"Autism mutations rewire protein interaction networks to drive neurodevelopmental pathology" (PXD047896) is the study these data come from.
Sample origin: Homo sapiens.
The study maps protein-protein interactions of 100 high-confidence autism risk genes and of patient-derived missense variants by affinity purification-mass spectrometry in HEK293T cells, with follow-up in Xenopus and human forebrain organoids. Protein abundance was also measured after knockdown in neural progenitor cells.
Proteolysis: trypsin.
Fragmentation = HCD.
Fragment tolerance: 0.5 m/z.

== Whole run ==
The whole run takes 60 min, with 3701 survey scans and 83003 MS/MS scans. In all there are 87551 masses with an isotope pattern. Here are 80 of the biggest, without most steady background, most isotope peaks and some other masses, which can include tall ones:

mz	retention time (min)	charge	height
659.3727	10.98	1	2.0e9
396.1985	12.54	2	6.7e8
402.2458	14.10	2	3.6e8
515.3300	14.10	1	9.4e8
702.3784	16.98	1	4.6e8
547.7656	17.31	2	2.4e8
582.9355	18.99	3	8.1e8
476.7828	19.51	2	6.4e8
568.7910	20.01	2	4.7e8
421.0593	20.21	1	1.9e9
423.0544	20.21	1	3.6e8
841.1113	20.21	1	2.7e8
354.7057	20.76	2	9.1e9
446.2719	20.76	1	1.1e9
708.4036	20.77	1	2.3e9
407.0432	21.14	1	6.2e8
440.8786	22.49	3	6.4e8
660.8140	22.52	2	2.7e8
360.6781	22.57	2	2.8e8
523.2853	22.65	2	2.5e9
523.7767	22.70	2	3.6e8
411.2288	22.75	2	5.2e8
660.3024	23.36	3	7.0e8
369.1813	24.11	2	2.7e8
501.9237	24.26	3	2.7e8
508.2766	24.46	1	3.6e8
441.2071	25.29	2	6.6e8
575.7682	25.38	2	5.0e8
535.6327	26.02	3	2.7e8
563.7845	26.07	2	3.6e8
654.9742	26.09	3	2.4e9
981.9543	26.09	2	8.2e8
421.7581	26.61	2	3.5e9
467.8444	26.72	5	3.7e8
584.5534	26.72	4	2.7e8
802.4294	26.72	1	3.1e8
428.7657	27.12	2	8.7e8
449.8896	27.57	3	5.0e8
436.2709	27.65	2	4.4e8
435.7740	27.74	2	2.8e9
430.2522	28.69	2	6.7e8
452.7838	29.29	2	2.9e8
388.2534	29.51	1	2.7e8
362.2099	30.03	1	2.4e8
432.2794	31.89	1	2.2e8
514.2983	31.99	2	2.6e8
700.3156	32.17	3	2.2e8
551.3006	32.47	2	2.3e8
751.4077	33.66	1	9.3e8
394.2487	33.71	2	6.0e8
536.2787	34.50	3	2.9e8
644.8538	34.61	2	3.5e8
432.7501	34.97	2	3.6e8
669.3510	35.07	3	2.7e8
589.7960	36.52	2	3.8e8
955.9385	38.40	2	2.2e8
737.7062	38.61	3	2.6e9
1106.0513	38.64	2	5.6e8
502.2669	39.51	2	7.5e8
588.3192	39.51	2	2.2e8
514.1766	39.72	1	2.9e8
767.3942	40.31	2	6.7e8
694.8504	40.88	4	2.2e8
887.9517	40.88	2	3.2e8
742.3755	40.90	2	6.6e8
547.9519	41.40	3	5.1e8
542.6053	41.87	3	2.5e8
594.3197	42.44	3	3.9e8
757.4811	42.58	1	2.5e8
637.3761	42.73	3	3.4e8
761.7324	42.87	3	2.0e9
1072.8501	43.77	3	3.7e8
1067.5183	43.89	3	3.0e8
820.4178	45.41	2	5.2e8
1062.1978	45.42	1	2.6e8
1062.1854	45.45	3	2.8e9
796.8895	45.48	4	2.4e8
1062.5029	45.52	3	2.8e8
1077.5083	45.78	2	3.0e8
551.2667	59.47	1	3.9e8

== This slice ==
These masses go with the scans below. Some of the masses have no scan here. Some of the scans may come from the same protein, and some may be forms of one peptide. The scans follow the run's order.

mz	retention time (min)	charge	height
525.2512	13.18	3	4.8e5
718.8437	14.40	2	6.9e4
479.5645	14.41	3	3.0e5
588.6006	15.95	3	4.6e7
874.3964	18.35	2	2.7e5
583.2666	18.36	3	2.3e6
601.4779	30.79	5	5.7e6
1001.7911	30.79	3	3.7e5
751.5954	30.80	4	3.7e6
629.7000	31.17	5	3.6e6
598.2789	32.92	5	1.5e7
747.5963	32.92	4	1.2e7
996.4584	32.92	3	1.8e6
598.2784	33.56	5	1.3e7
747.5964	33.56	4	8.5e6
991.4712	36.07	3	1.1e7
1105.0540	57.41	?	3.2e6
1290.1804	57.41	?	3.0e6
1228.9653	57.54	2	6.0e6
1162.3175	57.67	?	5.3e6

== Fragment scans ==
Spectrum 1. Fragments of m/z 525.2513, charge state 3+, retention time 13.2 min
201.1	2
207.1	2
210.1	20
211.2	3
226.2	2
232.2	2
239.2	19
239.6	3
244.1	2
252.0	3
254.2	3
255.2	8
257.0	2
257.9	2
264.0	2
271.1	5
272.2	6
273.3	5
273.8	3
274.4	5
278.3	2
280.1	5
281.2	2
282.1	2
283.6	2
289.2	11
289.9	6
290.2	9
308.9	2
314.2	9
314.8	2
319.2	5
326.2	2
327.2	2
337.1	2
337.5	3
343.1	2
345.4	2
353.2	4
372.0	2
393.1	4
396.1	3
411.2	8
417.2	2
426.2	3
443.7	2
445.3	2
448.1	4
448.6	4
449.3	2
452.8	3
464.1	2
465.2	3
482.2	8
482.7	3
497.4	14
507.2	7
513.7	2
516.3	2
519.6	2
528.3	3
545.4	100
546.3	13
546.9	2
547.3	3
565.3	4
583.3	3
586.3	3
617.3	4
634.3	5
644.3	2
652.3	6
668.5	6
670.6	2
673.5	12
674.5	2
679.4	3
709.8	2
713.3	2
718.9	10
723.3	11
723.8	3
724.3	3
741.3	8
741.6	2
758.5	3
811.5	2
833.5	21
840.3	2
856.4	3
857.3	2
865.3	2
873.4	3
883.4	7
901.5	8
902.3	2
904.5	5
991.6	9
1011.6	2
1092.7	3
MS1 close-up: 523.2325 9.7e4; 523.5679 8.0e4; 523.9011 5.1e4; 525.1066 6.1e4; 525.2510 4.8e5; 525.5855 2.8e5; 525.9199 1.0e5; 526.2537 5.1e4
Fragment ions: 545.4 [y5] | 673.5 [y6] | 833.5 [y7] | 904.5 [y8] | 452.8 [y8^2] | 991.6 [y9] | 1092.7 [y10] | 546.9 [y10^2] | 668.5 [y13^2] | 718.9 [y14^2] | 239.2 [b2] | 353.2 [b4] | 482.2 [b5] | 583.3 [b6] | 741.3 [b8] | 901.5 [b9] | 565.3 [b6-H2O] | 723.3 [b8-H2O] | 883.4 [b9-H2O] | 546.3 [y5 13C] | 674.5 [y6 13C] | 902.3 [b9 13C]
Potential peptides: {"HTGGETSAC[+57.0215]KPSSVR": "99%"}
From: Dual specificity tyrosine-phosphorylation-regulated kinase 1A (DYRK1A, Q13627)

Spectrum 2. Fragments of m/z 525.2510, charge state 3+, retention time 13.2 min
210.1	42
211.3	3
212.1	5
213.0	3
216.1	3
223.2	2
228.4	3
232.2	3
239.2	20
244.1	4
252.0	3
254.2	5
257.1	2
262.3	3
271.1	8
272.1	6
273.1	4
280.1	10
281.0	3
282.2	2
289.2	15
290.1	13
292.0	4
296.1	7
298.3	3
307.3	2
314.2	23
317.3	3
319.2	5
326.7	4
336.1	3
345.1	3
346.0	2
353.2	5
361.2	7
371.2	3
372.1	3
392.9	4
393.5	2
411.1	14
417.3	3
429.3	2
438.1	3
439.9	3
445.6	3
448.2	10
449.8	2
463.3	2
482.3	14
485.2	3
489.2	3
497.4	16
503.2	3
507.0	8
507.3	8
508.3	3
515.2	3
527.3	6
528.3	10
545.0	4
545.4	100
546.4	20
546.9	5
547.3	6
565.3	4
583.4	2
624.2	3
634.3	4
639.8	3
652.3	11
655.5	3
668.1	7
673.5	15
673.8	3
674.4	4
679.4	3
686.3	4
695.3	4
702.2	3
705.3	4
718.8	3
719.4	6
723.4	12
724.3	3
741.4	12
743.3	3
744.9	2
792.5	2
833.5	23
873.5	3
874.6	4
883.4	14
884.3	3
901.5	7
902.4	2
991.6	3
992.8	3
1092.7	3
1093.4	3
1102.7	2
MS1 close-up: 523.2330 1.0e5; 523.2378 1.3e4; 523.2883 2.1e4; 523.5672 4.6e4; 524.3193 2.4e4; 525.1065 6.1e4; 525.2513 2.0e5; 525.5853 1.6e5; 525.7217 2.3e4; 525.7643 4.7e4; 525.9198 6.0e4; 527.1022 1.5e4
Same precursor as scan 1 and at about the same time. Recurring here: that scan's b5, b6, b8, y5, y6, y7, y9 and y10.
Fragment ions: 361.2 [y3] | 448.2 [y4] | 545.4 [y5] | 673.5 [y6] | 833.5 [y7] | 417.3 [y7^2] | 991.6 [y9] | 1092.7 [y10] | 639.8 [y12^2] | 239.2 [b2] | 296.1 [b3] | 353.2 [b4] | 482.3 [b5] | 583.4 [b6] | 741.4 [b8] | 528.3 [y5-NH3] | 655.5 [y6-H2O] | 565.3 [b6-H2O] | 652.3 [b7-H2O] | 723.4 [b8-H2O] | 883.4 [b9-H2O] | 546.4 [y5 13C] | 724.3 [b8-H2O 13C] | 884.3 [b9-H2O 13C]
Potential peptides: {"HTGGETSAC[+57.0215]KPSSVR": "99%"}
From: Dual specificity tyrosine-phosphorylation-regulated kinase 1A (DYRK1A, Q13627)

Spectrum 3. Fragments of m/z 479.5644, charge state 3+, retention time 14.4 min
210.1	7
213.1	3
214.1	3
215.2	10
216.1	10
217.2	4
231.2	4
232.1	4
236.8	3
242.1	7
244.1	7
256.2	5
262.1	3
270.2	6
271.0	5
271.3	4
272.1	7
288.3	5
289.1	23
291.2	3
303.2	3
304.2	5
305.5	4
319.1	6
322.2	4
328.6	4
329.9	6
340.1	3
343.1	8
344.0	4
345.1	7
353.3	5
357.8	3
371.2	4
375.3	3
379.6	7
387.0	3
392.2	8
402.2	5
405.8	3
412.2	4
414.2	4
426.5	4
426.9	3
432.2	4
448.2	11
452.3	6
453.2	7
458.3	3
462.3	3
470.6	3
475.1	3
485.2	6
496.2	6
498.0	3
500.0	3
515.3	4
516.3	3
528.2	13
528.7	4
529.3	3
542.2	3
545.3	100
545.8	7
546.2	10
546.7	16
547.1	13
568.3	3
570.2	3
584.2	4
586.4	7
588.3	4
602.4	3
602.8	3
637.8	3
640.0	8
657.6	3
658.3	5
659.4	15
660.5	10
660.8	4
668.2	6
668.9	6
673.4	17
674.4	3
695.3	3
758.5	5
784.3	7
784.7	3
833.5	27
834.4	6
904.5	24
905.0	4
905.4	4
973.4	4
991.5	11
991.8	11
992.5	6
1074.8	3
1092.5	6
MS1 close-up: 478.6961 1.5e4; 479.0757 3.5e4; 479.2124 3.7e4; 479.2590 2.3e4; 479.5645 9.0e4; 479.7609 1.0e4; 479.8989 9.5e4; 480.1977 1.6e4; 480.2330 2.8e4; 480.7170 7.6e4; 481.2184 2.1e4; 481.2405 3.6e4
Against scan 2, this peptide measures about 137.06 Da lighter. Recurring here: scan 2's y4, y5, y6, y7 and y9. Moved by the same mass: that scan's b4 to 216.1 (b3 here), b5 to 345.1 (b4 here).
Fragment ions: 448.2 [y4] | 545.3 [y5] | 673.4 [y6] | 833.5 [y7] | 904.5 [y8] | 991.5 [y9] | 546.7 [y10^2] | 216.1 [b3] | 345.1 [b4] | 528.2 [y5-NH3] | 659.4 [y13-H2O^2] | 515.3 [b6-H2O] | 674.4 [y6 13C] | 834.4 [y7 13C]
Potential peptides: {"TGGETSAC[+57.0215]KPSSVR": "99%"}
From: Dual specificity tyrosine-phosphorylation-regulated kinase 1A (DYRK1A, Q13627)

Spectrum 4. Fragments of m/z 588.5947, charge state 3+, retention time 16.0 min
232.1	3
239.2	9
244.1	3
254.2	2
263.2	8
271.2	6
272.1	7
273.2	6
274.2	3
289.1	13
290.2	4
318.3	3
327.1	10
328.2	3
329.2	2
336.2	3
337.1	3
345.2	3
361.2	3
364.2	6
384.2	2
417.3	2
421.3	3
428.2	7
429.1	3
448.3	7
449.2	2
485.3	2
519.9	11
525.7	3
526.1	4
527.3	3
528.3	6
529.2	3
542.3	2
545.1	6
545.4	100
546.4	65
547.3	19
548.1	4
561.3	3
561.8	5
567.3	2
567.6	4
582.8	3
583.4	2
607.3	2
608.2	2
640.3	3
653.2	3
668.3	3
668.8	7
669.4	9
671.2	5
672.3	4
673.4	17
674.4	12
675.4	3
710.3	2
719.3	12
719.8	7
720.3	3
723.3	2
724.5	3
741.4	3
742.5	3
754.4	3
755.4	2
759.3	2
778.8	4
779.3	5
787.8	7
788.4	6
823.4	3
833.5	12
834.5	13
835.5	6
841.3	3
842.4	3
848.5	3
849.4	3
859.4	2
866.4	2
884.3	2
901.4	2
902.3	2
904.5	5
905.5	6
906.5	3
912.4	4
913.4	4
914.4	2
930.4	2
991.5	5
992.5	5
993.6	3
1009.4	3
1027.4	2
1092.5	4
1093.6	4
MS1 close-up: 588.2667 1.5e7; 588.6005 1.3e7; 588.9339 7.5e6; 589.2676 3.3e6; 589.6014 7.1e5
Compared with scan 1, this peptide measures about 190.03 Da heavier. The peaks in common include scan 1's y5, y6, y7, y8, y9 and y14^2.
Fragment ions: 361.2 [y3] | 448.3 [y4] | 545.4 [y5] | 673.4 [y6] | 833.5 [y7] | 904.5 [y8] | 991.5 [y9] | 719.3 [y14^2] | 449.2 [y4 13C]
Potential peptides: {"[+43.0058]-M[+15.9949]HTGGETSAC[+57.0215]KPSSVR": "70%", "[+43.0058]-MH[+15.9949]TGGETSAC[+57.0215]KPSSVR": "15%"}
The peaks do not settle the modification site.
From: Dual specificity tyrosine-phosphorylation-regulated kinase 1A (DYRK1A, Q13627)

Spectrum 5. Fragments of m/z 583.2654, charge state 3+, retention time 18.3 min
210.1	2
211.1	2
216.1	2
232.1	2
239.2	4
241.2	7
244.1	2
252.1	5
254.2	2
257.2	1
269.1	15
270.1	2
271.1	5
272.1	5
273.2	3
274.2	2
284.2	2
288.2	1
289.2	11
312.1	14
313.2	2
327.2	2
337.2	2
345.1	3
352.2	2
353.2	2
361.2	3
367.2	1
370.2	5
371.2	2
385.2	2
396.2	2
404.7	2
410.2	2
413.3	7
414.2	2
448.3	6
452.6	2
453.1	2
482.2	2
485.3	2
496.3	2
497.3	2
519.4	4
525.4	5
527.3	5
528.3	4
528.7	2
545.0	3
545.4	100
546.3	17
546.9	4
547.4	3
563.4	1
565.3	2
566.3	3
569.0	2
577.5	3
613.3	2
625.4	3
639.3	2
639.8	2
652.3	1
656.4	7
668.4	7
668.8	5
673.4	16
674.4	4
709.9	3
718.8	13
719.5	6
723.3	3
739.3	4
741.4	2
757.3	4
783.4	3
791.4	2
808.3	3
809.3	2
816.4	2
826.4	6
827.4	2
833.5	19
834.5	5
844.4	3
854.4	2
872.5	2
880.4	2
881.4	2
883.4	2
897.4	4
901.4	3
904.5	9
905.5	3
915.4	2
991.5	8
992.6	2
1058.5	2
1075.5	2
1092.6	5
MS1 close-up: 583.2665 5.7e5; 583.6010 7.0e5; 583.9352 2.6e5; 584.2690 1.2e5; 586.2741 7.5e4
Against scan 1, the neutral mass is about 174.04 Da heavier. The peaks in common include scan 1's y6, y7, y8, y9, y10, y10^2, y13^2 and y14^2. Shifted by that mass: that scan's b2 to 413.3 (b3 here), b5 to 656.4 (b6 here), b6 to 757.3 (b7 here), b8 to 915.4 (b9 here), b9 to 1075.5 (b10 here).
Fragment ions: 361.2 [y3] | 448.3 [y4] | 545.4 [y5] | 673.4 [y6] | 833.5 [y7] | 904.5 [y8] | 991.5 [y9] | 1092.6 [y10] | 546.9 [y10^2] | 668.4 [y13^2] | 718.8 [y14^2] | 312.1 [b2] | 413.3 [b3] | 656.4 [b6] | 757.3 [b7] | 844.4 [b8] | 915.4 [b9] | 1075.5 [b10] | 897.4 [b9-H2O] | 414.2 [b3 13C] | 546.3 [y5 13C] | 674.4 [y6 13C] | 834.5 [y7 13C] | 905.5 [y8 13C] | 992.6 [y9 13C]
Potential peptides: {"[+43.0058]-MHTGGETSAC[+57.0215]KPSSVR": "90%"}
From: Dual specificity tyrosine-phosphorylation-regulated kinase 1A (DYRK1A, Q13627)

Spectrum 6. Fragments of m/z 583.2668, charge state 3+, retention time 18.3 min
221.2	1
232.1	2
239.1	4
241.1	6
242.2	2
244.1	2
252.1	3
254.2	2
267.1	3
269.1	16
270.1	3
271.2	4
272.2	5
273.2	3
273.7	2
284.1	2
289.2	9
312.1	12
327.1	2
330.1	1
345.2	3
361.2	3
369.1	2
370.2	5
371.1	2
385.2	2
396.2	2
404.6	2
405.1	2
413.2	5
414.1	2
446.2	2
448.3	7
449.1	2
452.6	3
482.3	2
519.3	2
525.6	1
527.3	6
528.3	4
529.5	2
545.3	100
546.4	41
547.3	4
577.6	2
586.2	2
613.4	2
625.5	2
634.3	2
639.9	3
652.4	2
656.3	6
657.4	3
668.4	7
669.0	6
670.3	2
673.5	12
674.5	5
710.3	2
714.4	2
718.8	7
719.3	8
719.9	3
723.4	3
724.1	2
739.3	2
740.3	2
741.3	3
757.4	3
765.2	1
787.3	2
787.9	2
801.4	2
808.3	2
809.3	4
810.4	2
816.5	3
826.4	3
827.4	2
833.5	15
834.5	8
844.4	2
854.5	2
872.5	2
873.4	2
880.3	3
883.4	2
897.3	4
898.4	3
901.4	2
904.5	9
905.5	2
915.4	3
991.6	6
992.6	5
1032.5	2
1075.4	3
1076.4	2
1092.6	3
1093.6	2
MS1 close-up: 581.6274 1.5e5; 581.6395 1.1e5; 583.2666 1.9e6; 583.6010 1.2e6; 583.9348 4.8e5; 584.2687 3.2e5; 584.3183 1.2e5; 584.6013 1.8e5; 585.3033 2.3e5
Same precursor as scan 5 and at about the same time. Recurring here: scan 5's y5, y6, y7, y8, y9, y10, y13^2 and y14^2.
Fragment ions: 448.3 [y4] | 545.3 [y5] | 673.5 [y6] | 833.5 [y7] | 904.5 [y8] | 991.6 [y9] | 1092.6 [y10] | 639.9 [y12^2] | 668.4 [y13^2] | 719.3 [y14^2] | 312.1 [b2] | 413.2 [b3] | 656.3 [b6] | 757.4 [b7] | 844.4 [b8] | 915.4 [b9] | 1075.4 [b10] | 739.3 [b7-H2O] | 826.4 [b8-H2O] | 284.1 [a2] | 385.2 [a3] | 414.1 [b3 13C] | 449.1 [y4 13C] | 546.4 [y5 13C] | 657.4 [b6 13C] | 674.5 [y6 13C] | 827.4 [b8-H2O 13C] | 834.5 [y7 13C] | 905.5 [y8 13C] | 992.6 [y9 13C] | 1076.4 [b10 13C] | 1093.6 [y10 13C]
Potential peptides: {"[+43.0058]-MHTGGETSAC[+57.0215]KPSSVR": "85%", "something else": "15%"}
From: Dual specificity tyrosine-phosphorylation-regulated kinase 1A (DYRK1A, Q13627)

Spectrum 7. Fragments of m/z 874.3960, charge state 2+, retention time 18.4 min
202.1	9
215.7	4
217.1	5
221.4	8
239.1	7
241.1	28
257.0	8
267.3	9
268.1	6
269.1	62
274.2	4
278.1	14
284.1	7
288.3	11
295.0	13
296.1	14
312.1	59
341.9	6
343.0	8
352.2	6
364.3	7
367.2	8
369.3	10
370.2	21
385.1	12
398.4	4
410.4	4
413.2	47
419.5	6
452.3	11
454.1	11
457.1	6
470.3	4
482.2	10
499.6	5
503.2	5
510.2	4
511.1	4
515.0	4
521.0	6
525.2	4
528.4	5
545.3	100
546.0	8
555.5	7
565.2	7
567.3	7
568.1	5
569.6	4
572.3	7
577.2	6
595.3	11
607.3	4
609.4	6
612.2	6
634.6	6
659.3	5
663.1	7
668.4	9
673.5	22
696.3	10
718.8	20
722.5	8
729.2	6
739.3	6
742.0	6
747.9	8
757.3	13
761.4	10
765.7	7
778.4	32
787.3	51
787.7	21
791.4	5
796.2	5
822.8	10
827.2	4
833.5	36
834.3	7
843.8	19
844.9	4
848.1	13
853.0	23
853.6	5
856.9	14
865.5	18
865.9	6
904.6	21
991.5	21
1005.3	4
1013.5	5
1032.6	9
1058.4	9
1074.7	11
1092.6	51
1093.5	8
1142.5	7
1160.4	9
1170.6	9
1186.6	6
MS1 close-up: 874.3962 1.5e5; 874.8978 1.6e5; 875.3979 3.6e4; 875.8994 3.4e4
The same neutral mass as scan 6, at another charge and at about the same time. Recurring here: that scan's b7, y5, y6, y7, y8, y9, y10 and y13^2.
Fragment ions: 274.2 [y2] | 545.3 [y5] | 673.5 [y6] | 833.5 [y7] | 904.6 [y8] | 991.5 [y9] | 1092.6 [y10] | 668.4 [y13^2] | 718.8 [y14^2] | 312.1 [b2] | 413.2 [b3] | 470.3 [b4] | 757.3 [b7] | 528.4 [y5-NH3] | 452.3 [b4-H2O] | 739.3 [b7-H2O] | 1186.6 [b11-NH3] | 284.1 [a2] | 385.1 [a3] | 778.4 [y15-H2O^2 or b15-H2O^2] | 787.3 [y15^2 or b15^2] | 865.5 [precursor-H2O^2] | 834.3 [y7 13C] | 1093.5 [y10 13C]
Potential peptides: {"[+43.0058]-MHTGGETSAC[+57.0215]KPSSVR": "85%", "something else": "15%"}
From: Dual specificity tyrosine-phosphorylation-regulated kinase 1A (DYRK1A, Q13627)

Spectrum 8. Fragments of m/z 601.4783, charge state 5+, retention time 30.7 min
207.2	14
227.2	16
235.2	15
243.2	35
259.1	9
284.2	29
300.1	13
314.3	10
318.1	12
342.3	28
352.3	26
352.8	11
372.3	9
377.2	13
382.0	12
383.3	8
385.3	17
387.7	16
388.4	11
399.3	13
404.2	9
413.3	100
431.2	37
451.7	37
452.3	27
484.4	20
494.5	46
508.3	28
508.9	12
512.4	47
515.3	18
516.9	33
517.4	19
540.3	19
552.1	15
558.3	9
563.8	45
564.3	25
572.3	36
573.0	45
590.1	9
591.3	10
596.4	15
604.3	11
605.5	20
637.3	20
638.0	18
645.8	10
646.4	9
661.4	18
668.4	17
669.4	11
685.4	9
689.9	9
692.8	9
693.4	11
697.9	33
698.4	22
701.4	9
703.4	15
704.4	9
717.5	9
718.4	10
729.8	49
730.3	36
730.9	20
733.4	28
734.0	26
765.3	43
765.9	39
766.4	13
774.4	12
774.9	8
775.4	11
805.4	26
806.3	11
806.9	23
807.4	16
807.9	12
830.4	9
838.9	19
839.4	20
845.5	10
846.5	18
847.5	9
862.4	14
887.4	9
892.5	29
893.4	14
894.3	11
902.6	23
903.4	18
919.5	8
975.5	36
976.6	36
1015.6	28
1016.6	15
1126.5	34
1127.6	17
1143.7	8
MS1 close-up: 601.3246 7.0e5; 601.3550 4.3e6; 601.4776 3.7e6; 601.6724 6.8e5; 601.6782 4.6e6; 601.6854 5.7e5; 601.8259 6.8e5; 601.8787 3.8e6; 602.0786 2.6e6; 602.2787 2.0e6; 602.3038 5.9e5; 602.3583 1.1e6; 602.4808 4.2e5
Fragment ions: 377.2 [y3] | 540.3 [y4] | 668.4 [y5] | 805.4 [y6] | 892.5 [y7] | 1126.5 [y9] | 563.8 [y9^2] | 729.8 [y12^2] | 765.3 [y13^2] | 838.9 [y14^2] | 887.4 [b8] | 515.3 [b10^2 or y8^2] | 806.3 [y6 13C] | 893.4 [y7 13C]
Potential peptides: {"LAPSFSFHAAGLQM[+15.9949]AGQM[+15.9949]PHSHQYSDR": "98%"}
From: Dual specificity tyrosine-phosphorylation-regulated kinase 1A (DYRK1A, Q13627)

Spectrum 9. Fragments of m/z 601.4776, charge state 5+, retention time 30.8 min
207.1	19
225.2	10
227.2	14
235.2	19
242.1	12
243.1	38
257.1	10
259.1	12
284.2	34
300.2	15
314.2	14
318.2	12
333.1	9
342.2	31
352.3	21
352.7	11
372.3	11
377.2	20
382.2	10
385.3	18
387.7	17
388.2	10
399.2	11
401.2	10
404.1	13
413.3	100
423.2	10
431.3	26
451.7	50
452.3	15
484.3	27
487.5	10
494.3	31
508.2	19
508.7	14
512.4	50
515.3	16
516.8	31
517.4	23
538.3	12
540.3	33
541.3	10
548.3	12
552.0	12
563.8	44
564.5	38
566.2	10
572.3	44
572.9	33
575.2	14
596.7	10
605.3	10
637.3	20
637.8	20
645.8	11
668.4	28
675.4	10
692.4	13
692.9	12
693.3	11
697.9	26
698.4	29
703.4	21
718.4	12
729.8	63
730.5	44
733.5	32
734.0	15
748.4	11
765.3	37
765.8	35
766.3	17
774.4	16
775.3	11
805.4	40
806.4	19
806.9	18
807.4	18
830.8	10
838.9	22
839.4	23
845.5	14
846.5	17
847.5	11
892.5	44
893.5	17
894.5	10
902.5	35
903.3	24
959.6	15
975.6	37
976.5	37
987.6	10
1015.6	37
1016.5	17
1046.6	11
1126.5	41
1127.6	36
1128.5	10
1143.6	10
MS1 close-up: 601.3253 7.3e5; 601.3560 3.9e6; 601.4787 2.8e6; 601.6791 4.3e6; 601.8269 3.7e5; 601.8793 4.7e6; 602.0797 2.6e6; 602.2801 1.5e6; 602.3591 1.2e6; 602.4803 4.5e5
The same precursor as scan 8 and at about the same time. Recurring here: that scan's y4, y5, y6, y7, y9, y9^2, y13^2 and y14^2.
Fragment ions: 377.2 [y3] | 540.3 [y4] | 668.4 [y5] | 805.4 [y6] | 892.5 [y7] | 1126.5 [y9] | 563.8 [y9^2] | 765.3 [y13^2] | 838.9 [y14^2] | 959.6 [y16^2] | 515.3 [b10^2 or y8^2] | 541.3 [y4 13C] | 806.4 [y6 13C] | 893.5 [y7 13C]
Potential peptides: {"LAPSFSFHAAGLQM[+15.9949]AGQM[+15.9949]PHSHQYSDR": "95%"}
From: Dual specificity tyrosine-phosphorylation-regulated kinase 1A (DYRK1A, Q13627)

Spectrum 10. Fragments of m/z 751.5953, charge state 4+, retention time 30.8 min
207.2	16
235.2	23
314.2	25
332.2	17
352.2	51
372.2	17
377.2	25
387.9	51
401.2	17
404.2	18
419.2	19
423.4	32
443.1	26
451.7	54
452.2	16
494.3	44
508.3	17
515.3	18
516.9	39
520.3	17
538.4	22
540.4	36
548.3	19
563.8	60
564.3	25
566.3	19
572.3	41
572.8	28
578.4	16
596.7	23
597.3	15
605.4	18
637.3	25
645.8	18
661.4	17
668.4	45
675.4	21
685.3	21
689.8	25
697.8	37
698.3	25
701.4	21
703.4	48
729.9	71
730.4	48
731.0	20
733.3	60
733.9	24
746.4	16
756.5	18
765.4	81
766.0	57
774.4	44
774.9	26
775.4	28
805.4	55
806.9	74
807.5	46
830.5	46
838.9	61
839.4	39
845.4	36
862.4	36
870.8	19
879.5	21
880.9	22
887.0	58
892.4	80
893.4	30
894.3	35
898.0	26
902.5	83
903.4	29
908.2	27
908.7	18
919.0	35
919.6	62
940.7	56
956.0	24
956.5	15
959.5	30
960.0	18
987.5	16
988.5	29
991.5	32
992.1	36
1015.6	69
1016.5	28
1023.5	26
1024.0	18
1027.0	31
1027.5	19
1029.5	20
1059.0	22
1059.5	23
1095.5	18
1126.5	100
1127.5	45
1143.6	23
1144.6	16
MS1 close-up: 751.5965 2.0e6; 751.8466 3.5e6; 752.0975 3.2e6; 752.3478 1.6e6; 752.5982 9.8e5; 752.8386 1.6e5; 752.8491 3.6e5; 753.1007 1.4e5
The same neutral mass as scan 9, at another charge and at about the same time. The peaks in common include scan 9's y4, y5, y6, y7, y9, y13^2, y14^2 and y16^2.
Fragment ions: 377.2 [y3] | 540.4 [y4] | 668.4 [y5] | 805.4 [y6] | 892.4 [y7] | 1029.5 [y8] | 1126.5 [y9] | 637.3 [y10^2] | 701.4 [y11^2] | 765.4 [y13^2] | 838.9 [y14^2] | 959.5 [y16^2] | 1023.5 [y18^2] | 1059.0 [y19^2] | 515.3 [b10^2 or y8^2] | 893.4 [y7 13C]
Potential peptides: {"LAPSFSFHAAGLQM[+15.9949]AGQM[+15.9949]PHSHQYSDR": "99%"}
From: Dual specificity tyrosine-phosphorylation-regulated kinase 1A (DYRK1A, Q13627)

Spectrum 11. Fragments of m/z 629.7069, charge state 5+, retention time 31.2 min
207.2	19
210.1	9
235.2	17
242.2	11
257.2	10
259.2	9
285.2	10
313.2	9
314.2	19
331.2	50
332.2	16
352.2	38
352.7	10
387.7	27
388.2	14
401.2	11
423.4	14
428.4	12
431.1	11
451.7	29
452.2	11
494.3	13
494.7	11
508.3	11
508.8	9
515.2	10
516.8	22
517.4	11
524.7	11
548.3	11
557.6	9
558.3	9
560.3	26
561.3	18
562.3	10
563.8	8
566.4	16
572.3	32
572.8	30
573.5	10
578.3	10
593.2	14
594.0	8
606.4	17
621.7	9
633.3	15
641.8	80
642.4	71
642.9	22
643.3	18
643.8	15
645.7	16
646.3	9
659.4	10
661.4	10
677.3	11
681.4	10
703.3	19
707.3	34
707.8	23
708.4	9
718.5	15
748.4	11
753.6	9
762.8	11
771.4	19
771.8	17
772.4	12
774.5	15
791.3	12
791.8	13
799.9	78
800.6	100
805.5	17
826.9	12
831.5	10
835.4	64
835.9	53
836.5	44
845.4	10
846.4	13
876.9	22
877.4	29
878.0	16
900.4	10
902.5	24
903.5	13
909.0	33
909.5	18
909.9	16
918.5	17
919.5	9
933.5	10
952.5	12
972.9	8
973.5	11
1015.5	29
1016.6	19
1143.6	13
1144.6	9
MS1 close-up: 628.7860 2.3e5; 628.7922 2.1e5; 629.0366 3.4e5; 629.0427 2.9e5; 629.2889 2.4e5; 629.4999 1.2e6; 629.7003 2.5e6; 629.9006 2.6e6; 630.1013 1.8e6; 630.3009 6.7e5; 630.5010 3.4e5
Fragment ions: 331.2 [y2] | 641.8 [y10^2] | 707.3 [y11^2] | 799.9 [y13^2] | 835.4 [y14^2] | 909.0 [y15^2] | 972.9 [y16^2] | 515.2 [b10^2 or y4-H2O]
Potential peptides: {"LAPSFSFHAAGLQM[+15.9949]AGQMPHSHQYSDRR via the M+1 peak": "85%", "something else": "15%"}
From: Dual specificity tyrosine-phosphorylation-regulated kinase 1A (DYRK1A, Q13627)

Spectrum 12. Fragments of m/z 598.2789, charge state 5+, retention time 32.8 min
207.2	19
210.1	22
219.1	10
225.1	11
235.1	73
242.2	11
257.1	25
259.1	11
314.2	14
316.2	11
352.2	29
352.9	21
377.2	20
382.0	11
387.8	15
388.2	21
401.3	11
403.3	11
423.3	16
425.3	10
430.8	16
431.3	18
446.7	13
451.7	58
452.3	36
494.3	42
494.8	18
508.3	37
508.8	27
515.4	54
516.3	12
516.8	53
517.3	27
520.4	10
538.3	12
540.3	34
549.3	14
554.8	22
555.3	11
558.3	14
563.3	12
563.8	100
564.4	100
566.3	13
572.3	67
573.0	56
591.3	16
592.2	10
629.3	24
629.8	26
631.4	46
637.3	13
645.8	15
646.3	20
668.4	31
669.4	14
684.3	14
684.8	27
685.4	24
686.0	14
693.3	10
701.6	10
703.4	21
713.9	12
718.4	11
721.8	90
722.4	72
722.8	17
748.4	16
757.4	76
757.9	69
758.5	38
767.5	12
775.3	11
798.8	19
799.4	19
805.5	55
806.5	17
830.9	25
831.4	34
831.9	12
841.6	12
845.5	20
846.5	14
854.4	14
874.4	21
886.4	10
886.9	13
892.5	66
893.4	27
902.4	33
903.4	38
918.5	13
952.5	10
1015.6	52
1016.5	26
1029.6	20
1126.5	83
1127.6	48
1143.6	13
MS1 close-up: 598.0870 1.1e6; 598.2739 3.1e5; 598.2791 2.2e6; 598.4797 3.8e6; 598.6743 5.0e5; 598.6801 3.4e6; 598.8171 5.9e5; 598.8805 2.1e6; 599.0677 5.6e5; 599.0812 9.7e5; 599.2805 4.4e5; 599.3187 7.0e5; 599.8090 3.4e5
Relative to scan 9, this peptide measures about 15.99 Da lighter. Recurring here: scan 9's y3, y4, y5, y6, y7, y9 and y9^2. Shifted by that mass, divided by the ion's charge: scan 9's y13^2 to 757.4, y14^2 to 830.9.
Fragment ions: 377.2 [y3] | 540.3 [y4] | 668.4 [y5] | 805.5 [y6] | 892.5 [y7] | 1126.5 [y9] | 563.8 [y9^2] | 721.8 [y12^2] | 757.4 [y13^2] | 830.9 [y14^2] | 1015.6 [y18^2] | 515.4 [b10^2 or y8^2] | 1029.6 [y8 or b10] | 669.4 [y5 13C] | 806.5 [y6 13C] | 893.4 [y7 13C] | 1127.6 [y9 13C]
Potential peptides: {"LAPSFSFHAAGLQM[+15.9949]AGQMPHSHQYSDR": "98%"}
From: Dual specificity tyrosine-phosphorylation-regulated kinase 1A (DYRK1A, Q13627)

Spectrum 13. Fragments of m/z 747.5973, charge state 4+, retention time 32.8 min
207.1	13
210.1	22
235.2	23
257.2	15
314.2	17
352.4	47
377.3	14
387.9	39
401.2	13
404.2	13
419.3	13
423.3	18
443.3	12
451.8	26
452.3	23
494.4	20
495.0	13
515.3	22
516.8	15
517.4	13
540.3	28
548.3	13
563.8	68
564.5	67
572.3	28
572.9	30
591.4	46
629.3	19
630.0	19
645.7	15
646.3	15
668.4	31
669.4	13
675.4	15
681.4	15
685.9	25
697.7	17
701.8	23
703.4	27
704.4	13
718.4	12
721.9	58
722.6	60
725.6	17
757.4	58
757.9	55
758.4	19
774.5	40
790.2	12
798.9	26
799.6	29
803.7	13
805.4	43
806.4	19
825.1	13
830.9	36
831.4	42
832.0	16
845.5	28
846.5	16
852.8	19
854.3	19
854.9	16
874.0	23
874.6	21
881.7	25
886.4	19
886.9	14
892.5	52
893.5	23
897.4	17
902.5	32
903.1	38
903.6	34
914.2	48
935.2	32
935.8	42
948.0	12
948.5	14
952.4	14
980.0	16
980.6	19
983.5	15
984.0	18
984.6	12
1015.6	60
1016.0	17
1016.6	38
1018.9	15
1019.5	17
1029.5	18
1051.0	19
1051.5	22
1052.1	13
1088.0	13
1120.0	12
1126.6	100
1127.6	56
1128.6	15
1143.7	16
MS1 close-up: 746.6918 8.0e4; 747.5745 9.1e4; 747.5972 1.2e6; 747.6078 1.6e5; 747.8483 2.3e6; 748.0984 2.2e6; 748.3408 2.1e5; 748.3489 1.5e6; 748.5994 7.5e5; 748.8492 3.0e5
Same neutral mass as scan 12, in a different charge state and at about the same time. Shared peaks include that scan's y6, y7, y9, y9^2, y12^2, y13^2, y14^2 and y18^2.
Fragment ions: 377.3 [y3] | 540.3 [y4] | 668.4 [y5] | 805.4 [y6] | 892.5 [y7] | 1126.6 [y9] | 563.8 [y9^2] | 721.9 [y12^2] | 757.4 [y13^2] | 830.9 [y14^2] | 1015.6 [y18^2] | 1051.0 [y19^2] | 903.1 [y24^3] | 935.2 [y25^3] | 774.5 [b22^3] | 980.0 [y17^2 or b19^2] | 1029.5 [y8 or b10] | 669.4 [y5 13C] | 806.4 [y6 13C] | 893.5 [y7 13C] | 1127.6 [y9 13C]
Potential peptides: {"LAPSFSFHAAGLQM[+15.9949]AGQMPHSHQYSDR": "99%"}
From: Dual specificity tyrosine-phosphorylation-regulated kinase 1A (DYRK1A, Q13627)

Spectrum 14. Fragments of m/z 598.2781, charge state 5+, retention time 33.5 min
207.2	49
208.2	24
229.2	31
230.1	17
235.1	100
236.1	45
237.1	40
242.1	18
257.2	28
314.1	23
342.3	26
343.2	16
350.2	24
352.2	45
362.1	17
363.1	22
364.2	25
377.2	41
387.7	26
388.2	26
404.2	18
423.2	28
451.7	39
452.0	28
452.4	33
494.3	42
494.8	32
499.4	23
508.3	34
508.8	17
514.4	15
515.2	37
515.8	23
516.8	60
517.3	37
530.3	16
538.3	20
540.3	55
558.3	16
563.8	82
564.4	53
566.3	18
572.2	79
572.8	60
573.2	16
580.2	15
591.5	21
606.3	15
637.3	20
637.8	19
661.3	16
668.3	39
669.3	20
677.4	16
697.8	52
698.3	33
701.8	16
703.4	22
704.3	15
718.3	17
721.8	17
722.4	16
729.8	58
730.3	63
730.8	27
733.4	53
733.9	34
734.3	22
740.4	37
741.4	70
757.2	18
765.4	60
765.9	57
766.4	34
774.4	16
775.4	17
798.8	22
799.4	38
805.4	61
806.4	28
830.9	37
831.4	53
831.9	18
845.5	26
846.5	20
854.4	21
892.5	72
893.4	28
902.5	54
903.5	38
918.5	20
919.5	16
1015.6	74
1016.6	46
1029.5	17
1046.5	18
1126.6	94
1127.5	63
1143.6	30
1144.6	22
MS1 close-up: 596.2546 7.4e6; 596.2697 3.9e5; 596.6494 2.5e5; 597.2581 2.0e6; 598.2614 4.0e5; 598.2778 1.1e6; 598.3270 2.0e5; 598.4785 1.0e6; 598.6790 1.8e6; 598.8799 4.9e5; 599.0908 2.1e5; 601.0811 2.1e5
The same precursor as scan 12. A modification may sit on another residue here, which would move the fragments between the two sites. Shared peaks include that scan's y3, y4, y5, y6, y7, y9, y14^2 and y18^2.
Fragment ions: 377.2 [y3] | 540.3 [y4] | 668.3 [y5] | 805.4 [y6] | 892.5 [y7] | 1126.6 [y9] | 830.9 [y14^2] | 1015.6 [y18^2] | 729.8 [b14^2 or y12^2] | 765.4 [y13^2 or b15^2] | 1029.5 [y8 or b10] | 669.3 [y5 13C] | 806.4 [y6 13C] | 893.4 [y7 13C] | 1127.5 [y9 13C]
Potential peptides: {"LAPSFSFHAAGLQMAGQM[+15.9949]PHSHQYSDR": "95%"}
From: Dual specificity tyrosine-phosphorylation-regulated kinase 1A (DYRK1A, Q13627)

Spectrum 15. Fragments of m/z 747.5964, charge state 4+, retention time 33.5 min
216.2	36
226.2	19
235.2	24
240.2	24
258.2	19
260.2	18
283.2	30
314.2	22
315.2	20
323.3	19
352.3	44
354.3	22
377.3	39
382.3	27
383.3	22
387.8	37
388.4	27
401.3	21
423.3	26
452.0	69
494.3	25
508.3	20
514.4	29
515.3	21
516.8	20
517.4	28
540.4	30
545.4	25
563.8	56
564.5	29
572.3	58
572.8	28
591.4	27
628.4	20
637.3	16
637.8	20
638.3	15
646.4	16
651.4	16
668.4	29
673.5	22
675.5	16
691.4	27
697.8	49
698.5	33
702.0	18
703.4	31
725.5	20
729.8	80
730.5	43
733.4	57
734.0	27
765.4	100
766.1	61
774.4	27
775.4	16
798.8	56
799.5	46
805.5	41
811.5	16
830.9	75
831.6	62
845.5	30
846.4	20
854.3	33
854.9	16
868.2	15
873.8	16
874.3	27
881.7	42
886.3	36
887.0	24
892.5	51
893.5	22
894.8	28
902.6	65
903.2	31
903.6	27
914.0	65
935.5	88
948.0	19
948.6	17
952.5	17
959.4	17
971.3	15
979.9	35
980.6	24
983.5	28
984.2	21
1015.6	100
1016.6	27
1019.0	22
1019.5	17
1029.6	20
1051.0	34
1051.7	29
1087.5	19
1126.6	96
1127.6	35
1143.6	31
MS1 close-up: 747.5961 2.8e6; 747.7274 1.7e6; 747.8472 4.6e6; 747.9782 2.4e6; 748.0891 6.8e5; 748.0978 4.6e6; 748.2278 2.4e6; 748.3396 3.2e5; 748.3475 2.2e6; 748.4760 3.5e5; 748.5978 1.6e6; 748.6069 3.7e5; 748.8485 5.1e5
The same neutral mass as scan 12, in a different charge state. A modification may sit on another residue here, which would move the fragments between the two sites. Shared peaks include that scan's y3, y4, y5, y6, y7, y9, y14^2 and y18^2.
Fragment ions: 377.3 [y3] | 540.4 [y4] | 668.4 [y5] | 805.5 [y6] | 892.5 [y7] | 1126.6 [y9] | 830.9 [y14^2] | 1015.6 [y18^2] | 1051.0 [y19^2] | 903.2 [y24^3] | 935.5 [y25^3] | 651.4 [y5-NH3] | 729.8 [b14^2 or y12^2] | 765.4 [y13^2 or b15^2] | 979.9 [y17^2 or b19^2] | 1029.6 [y8 or b10] | 893.5 [y7 13C] | 1127.6 [y9 13C]
Potential peptides: {"LAPSFSFHAAGLQMAGQM[+15.9949]PHSHQYSDR": "99%"}
From: Dual specificity tyrosine-phosphorylation-regulated kinase 1A (DYRK1A, Q13627)

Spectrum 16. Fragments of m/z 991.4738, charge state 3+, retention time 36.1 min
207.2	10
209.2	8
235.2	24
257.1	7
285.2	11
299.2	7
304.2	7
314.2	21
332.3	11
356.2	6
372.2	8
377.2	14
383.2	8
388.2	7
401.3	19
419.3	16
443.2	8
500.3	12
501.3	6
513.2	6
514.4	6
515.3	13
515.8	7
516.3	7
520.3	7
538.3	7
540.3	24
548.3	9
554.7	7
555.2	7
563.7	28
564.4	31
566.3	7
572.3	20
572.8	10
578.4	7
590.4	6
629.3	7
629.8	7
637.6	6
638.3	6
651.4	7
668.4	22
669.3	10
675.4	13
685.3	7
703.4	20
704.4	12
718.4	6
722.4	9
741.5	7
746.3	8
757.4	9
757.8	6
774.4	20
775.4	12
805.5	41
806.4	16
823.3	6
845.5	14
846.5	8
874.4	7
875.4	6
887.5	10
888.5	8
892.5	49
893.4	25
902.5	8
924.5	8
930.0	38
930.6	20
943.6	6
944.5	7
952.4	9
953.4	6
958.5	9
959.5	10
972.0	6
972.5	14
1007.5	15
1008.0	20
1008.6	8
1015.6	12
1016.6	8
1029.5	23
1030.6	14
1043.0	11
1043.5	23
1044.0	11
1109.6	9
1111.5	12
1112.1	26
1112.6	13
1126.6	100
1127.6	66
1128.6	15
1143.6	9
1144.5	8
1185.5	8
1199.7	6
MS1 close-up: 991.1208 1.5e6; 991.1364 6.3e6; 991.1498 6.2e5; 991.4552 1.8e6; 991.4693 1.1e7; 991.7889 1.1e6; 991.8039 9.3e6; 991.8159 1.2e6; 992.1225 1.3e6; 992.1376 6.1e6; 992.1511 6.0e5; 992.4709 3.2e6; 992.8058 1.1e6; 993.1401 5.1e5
Compared with scan 14, this peptide measures about 14.95 Da lighter. Recurring here: scan 14's y3 and y4. Moved by the same mass, divided by the ion's charge: scan 14's y14^2 to 823.3, y18^2 to 1008.0.
Fragment ions: 377.2 [y3] | 540.3 [y4] | 669.3 [y5] | 806.4 [y6] | 893.4 [y7] | 1127.6 [y9] | 564.4 [y9^2] | 757.8 [y13^2] | 823.3 [y14^2] | 1008.0 [y18^2] | 1043.5 [y19^2] | 1112.1 [y20^2] | 1185.5 [y21^2] | 930.0 [y25^3] | 958.5 [b9] | 1029.5 [b10] | 515.3 [b10^2] | 1199.7 [b12] | 651.4 [y5-H2O] | 1109.6 [y9-H2O] | 1143.6 [b22-H2O^2] | 722.4 [y12^2 or a7] | 887.5 [b8 or y15^2] | 972.5 [y17^2 or b19^2] | 1128.6 [y9 13C]
Potential peptides: {"LAPSFSFHAAGLQMAGQMPHSHQ[+0.9840]YSDR": "60%", "LAPSFSFHAAGLQMAGQ[+0.9840]MPHSHQYSDR": "15%", "LAPSFSFHAAGLQMAGQMPHSHQYSDR via the M+1 peak": "10%"}
The 1 Da shift has two readings: isotope or deamidation.
From: Dual specificity tyrosine-phosphorylation-regulated kinase 1A (DYRK1A, Q13627)

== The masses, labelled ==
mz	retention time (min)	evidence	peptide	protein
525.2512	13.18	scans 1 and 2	HTGGETSAC[+57.0215]KPSSVR	DYRK1A
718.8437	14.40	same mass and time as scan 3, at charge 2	TGGETSAC[+57.0215]KPSSVR	DYRK1A
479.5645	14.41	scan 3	TGGETSAC[+57.0215]KPSSVR	DYRK1A
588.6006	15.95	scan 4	[+43.0058]-M[+15.9949]HTGGETSAC[+57.0215]KPSSVR (site uncertain)	DYRK1A
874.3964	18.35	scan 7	[+43.0058]-MHTGGETSAC[+57.0215]KPSSVR	DYRK1A
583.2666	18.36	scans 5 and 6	[+43.0058]-MHTGGETSAC[+57.0215]KPSSVR	DYRK1A
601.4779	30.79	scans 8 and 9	LAPSFSFHAAGLQM[+15.9949]AGQM[+15.9949]PHSHQYSDR	DYRK1A
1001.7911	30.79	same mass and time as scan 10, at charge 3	LAPSFSFHAAGLQM[+15.9949]AGQM[+15.9949]PHSHQYSDR	DYRK1A
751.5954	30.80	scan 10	LAPSFSFHAAGLQM[+15.9949]AGQM[+15.9949]PHSHQYSDR	DYRK1A
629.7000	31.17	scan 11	LAPSFSFHAAGLQM[+15.9949]AGQMPHSHQYSDRR via the M+1 peak	DYRK1A
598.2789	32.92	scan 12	LAPSFSFHAAGLQM[+15.9949]AGQMPHSHQYSDR	DYRK1A
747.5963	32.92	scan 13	LAPSFSFHAAGLQM[+15.9949]AGQMPHSHQYSDR	DYRK1A
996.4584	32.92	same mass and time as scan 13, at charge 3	LAPSFSFHAAGLQM[+15.9949]AGQMPHSHQYSDR	DYRK1A
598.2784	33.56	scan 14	LAPSFSFHAAGLQMAGQM[+15.9949]PHSHQYSDR	DYRK1A
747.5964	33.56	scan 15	LAPSFSFHAAGLQMAGQM[+15.9949]PHSHQYSDR	DYRK1A
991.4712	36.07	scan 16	LAPSFSFHAAGLQMAGQMPHSHQ[+0.9840]YSDR (uncertain)	DYRK1A
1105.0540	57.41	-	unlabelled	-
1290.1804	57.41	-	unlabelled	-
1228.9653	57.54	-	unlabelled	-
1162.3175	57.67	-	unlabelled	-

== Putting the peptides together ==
- Scans 1, 2, 3, 4, 5, 6, 7, 8, 9, 10, 11, 12, 13, 14, 15 and 16: 5 peptides of Dual specificity tyrosine-phosphorylation-regulated kinase 1A (DYRK1A, Q13627). These scans cover residues 1-44 of its 763 residues.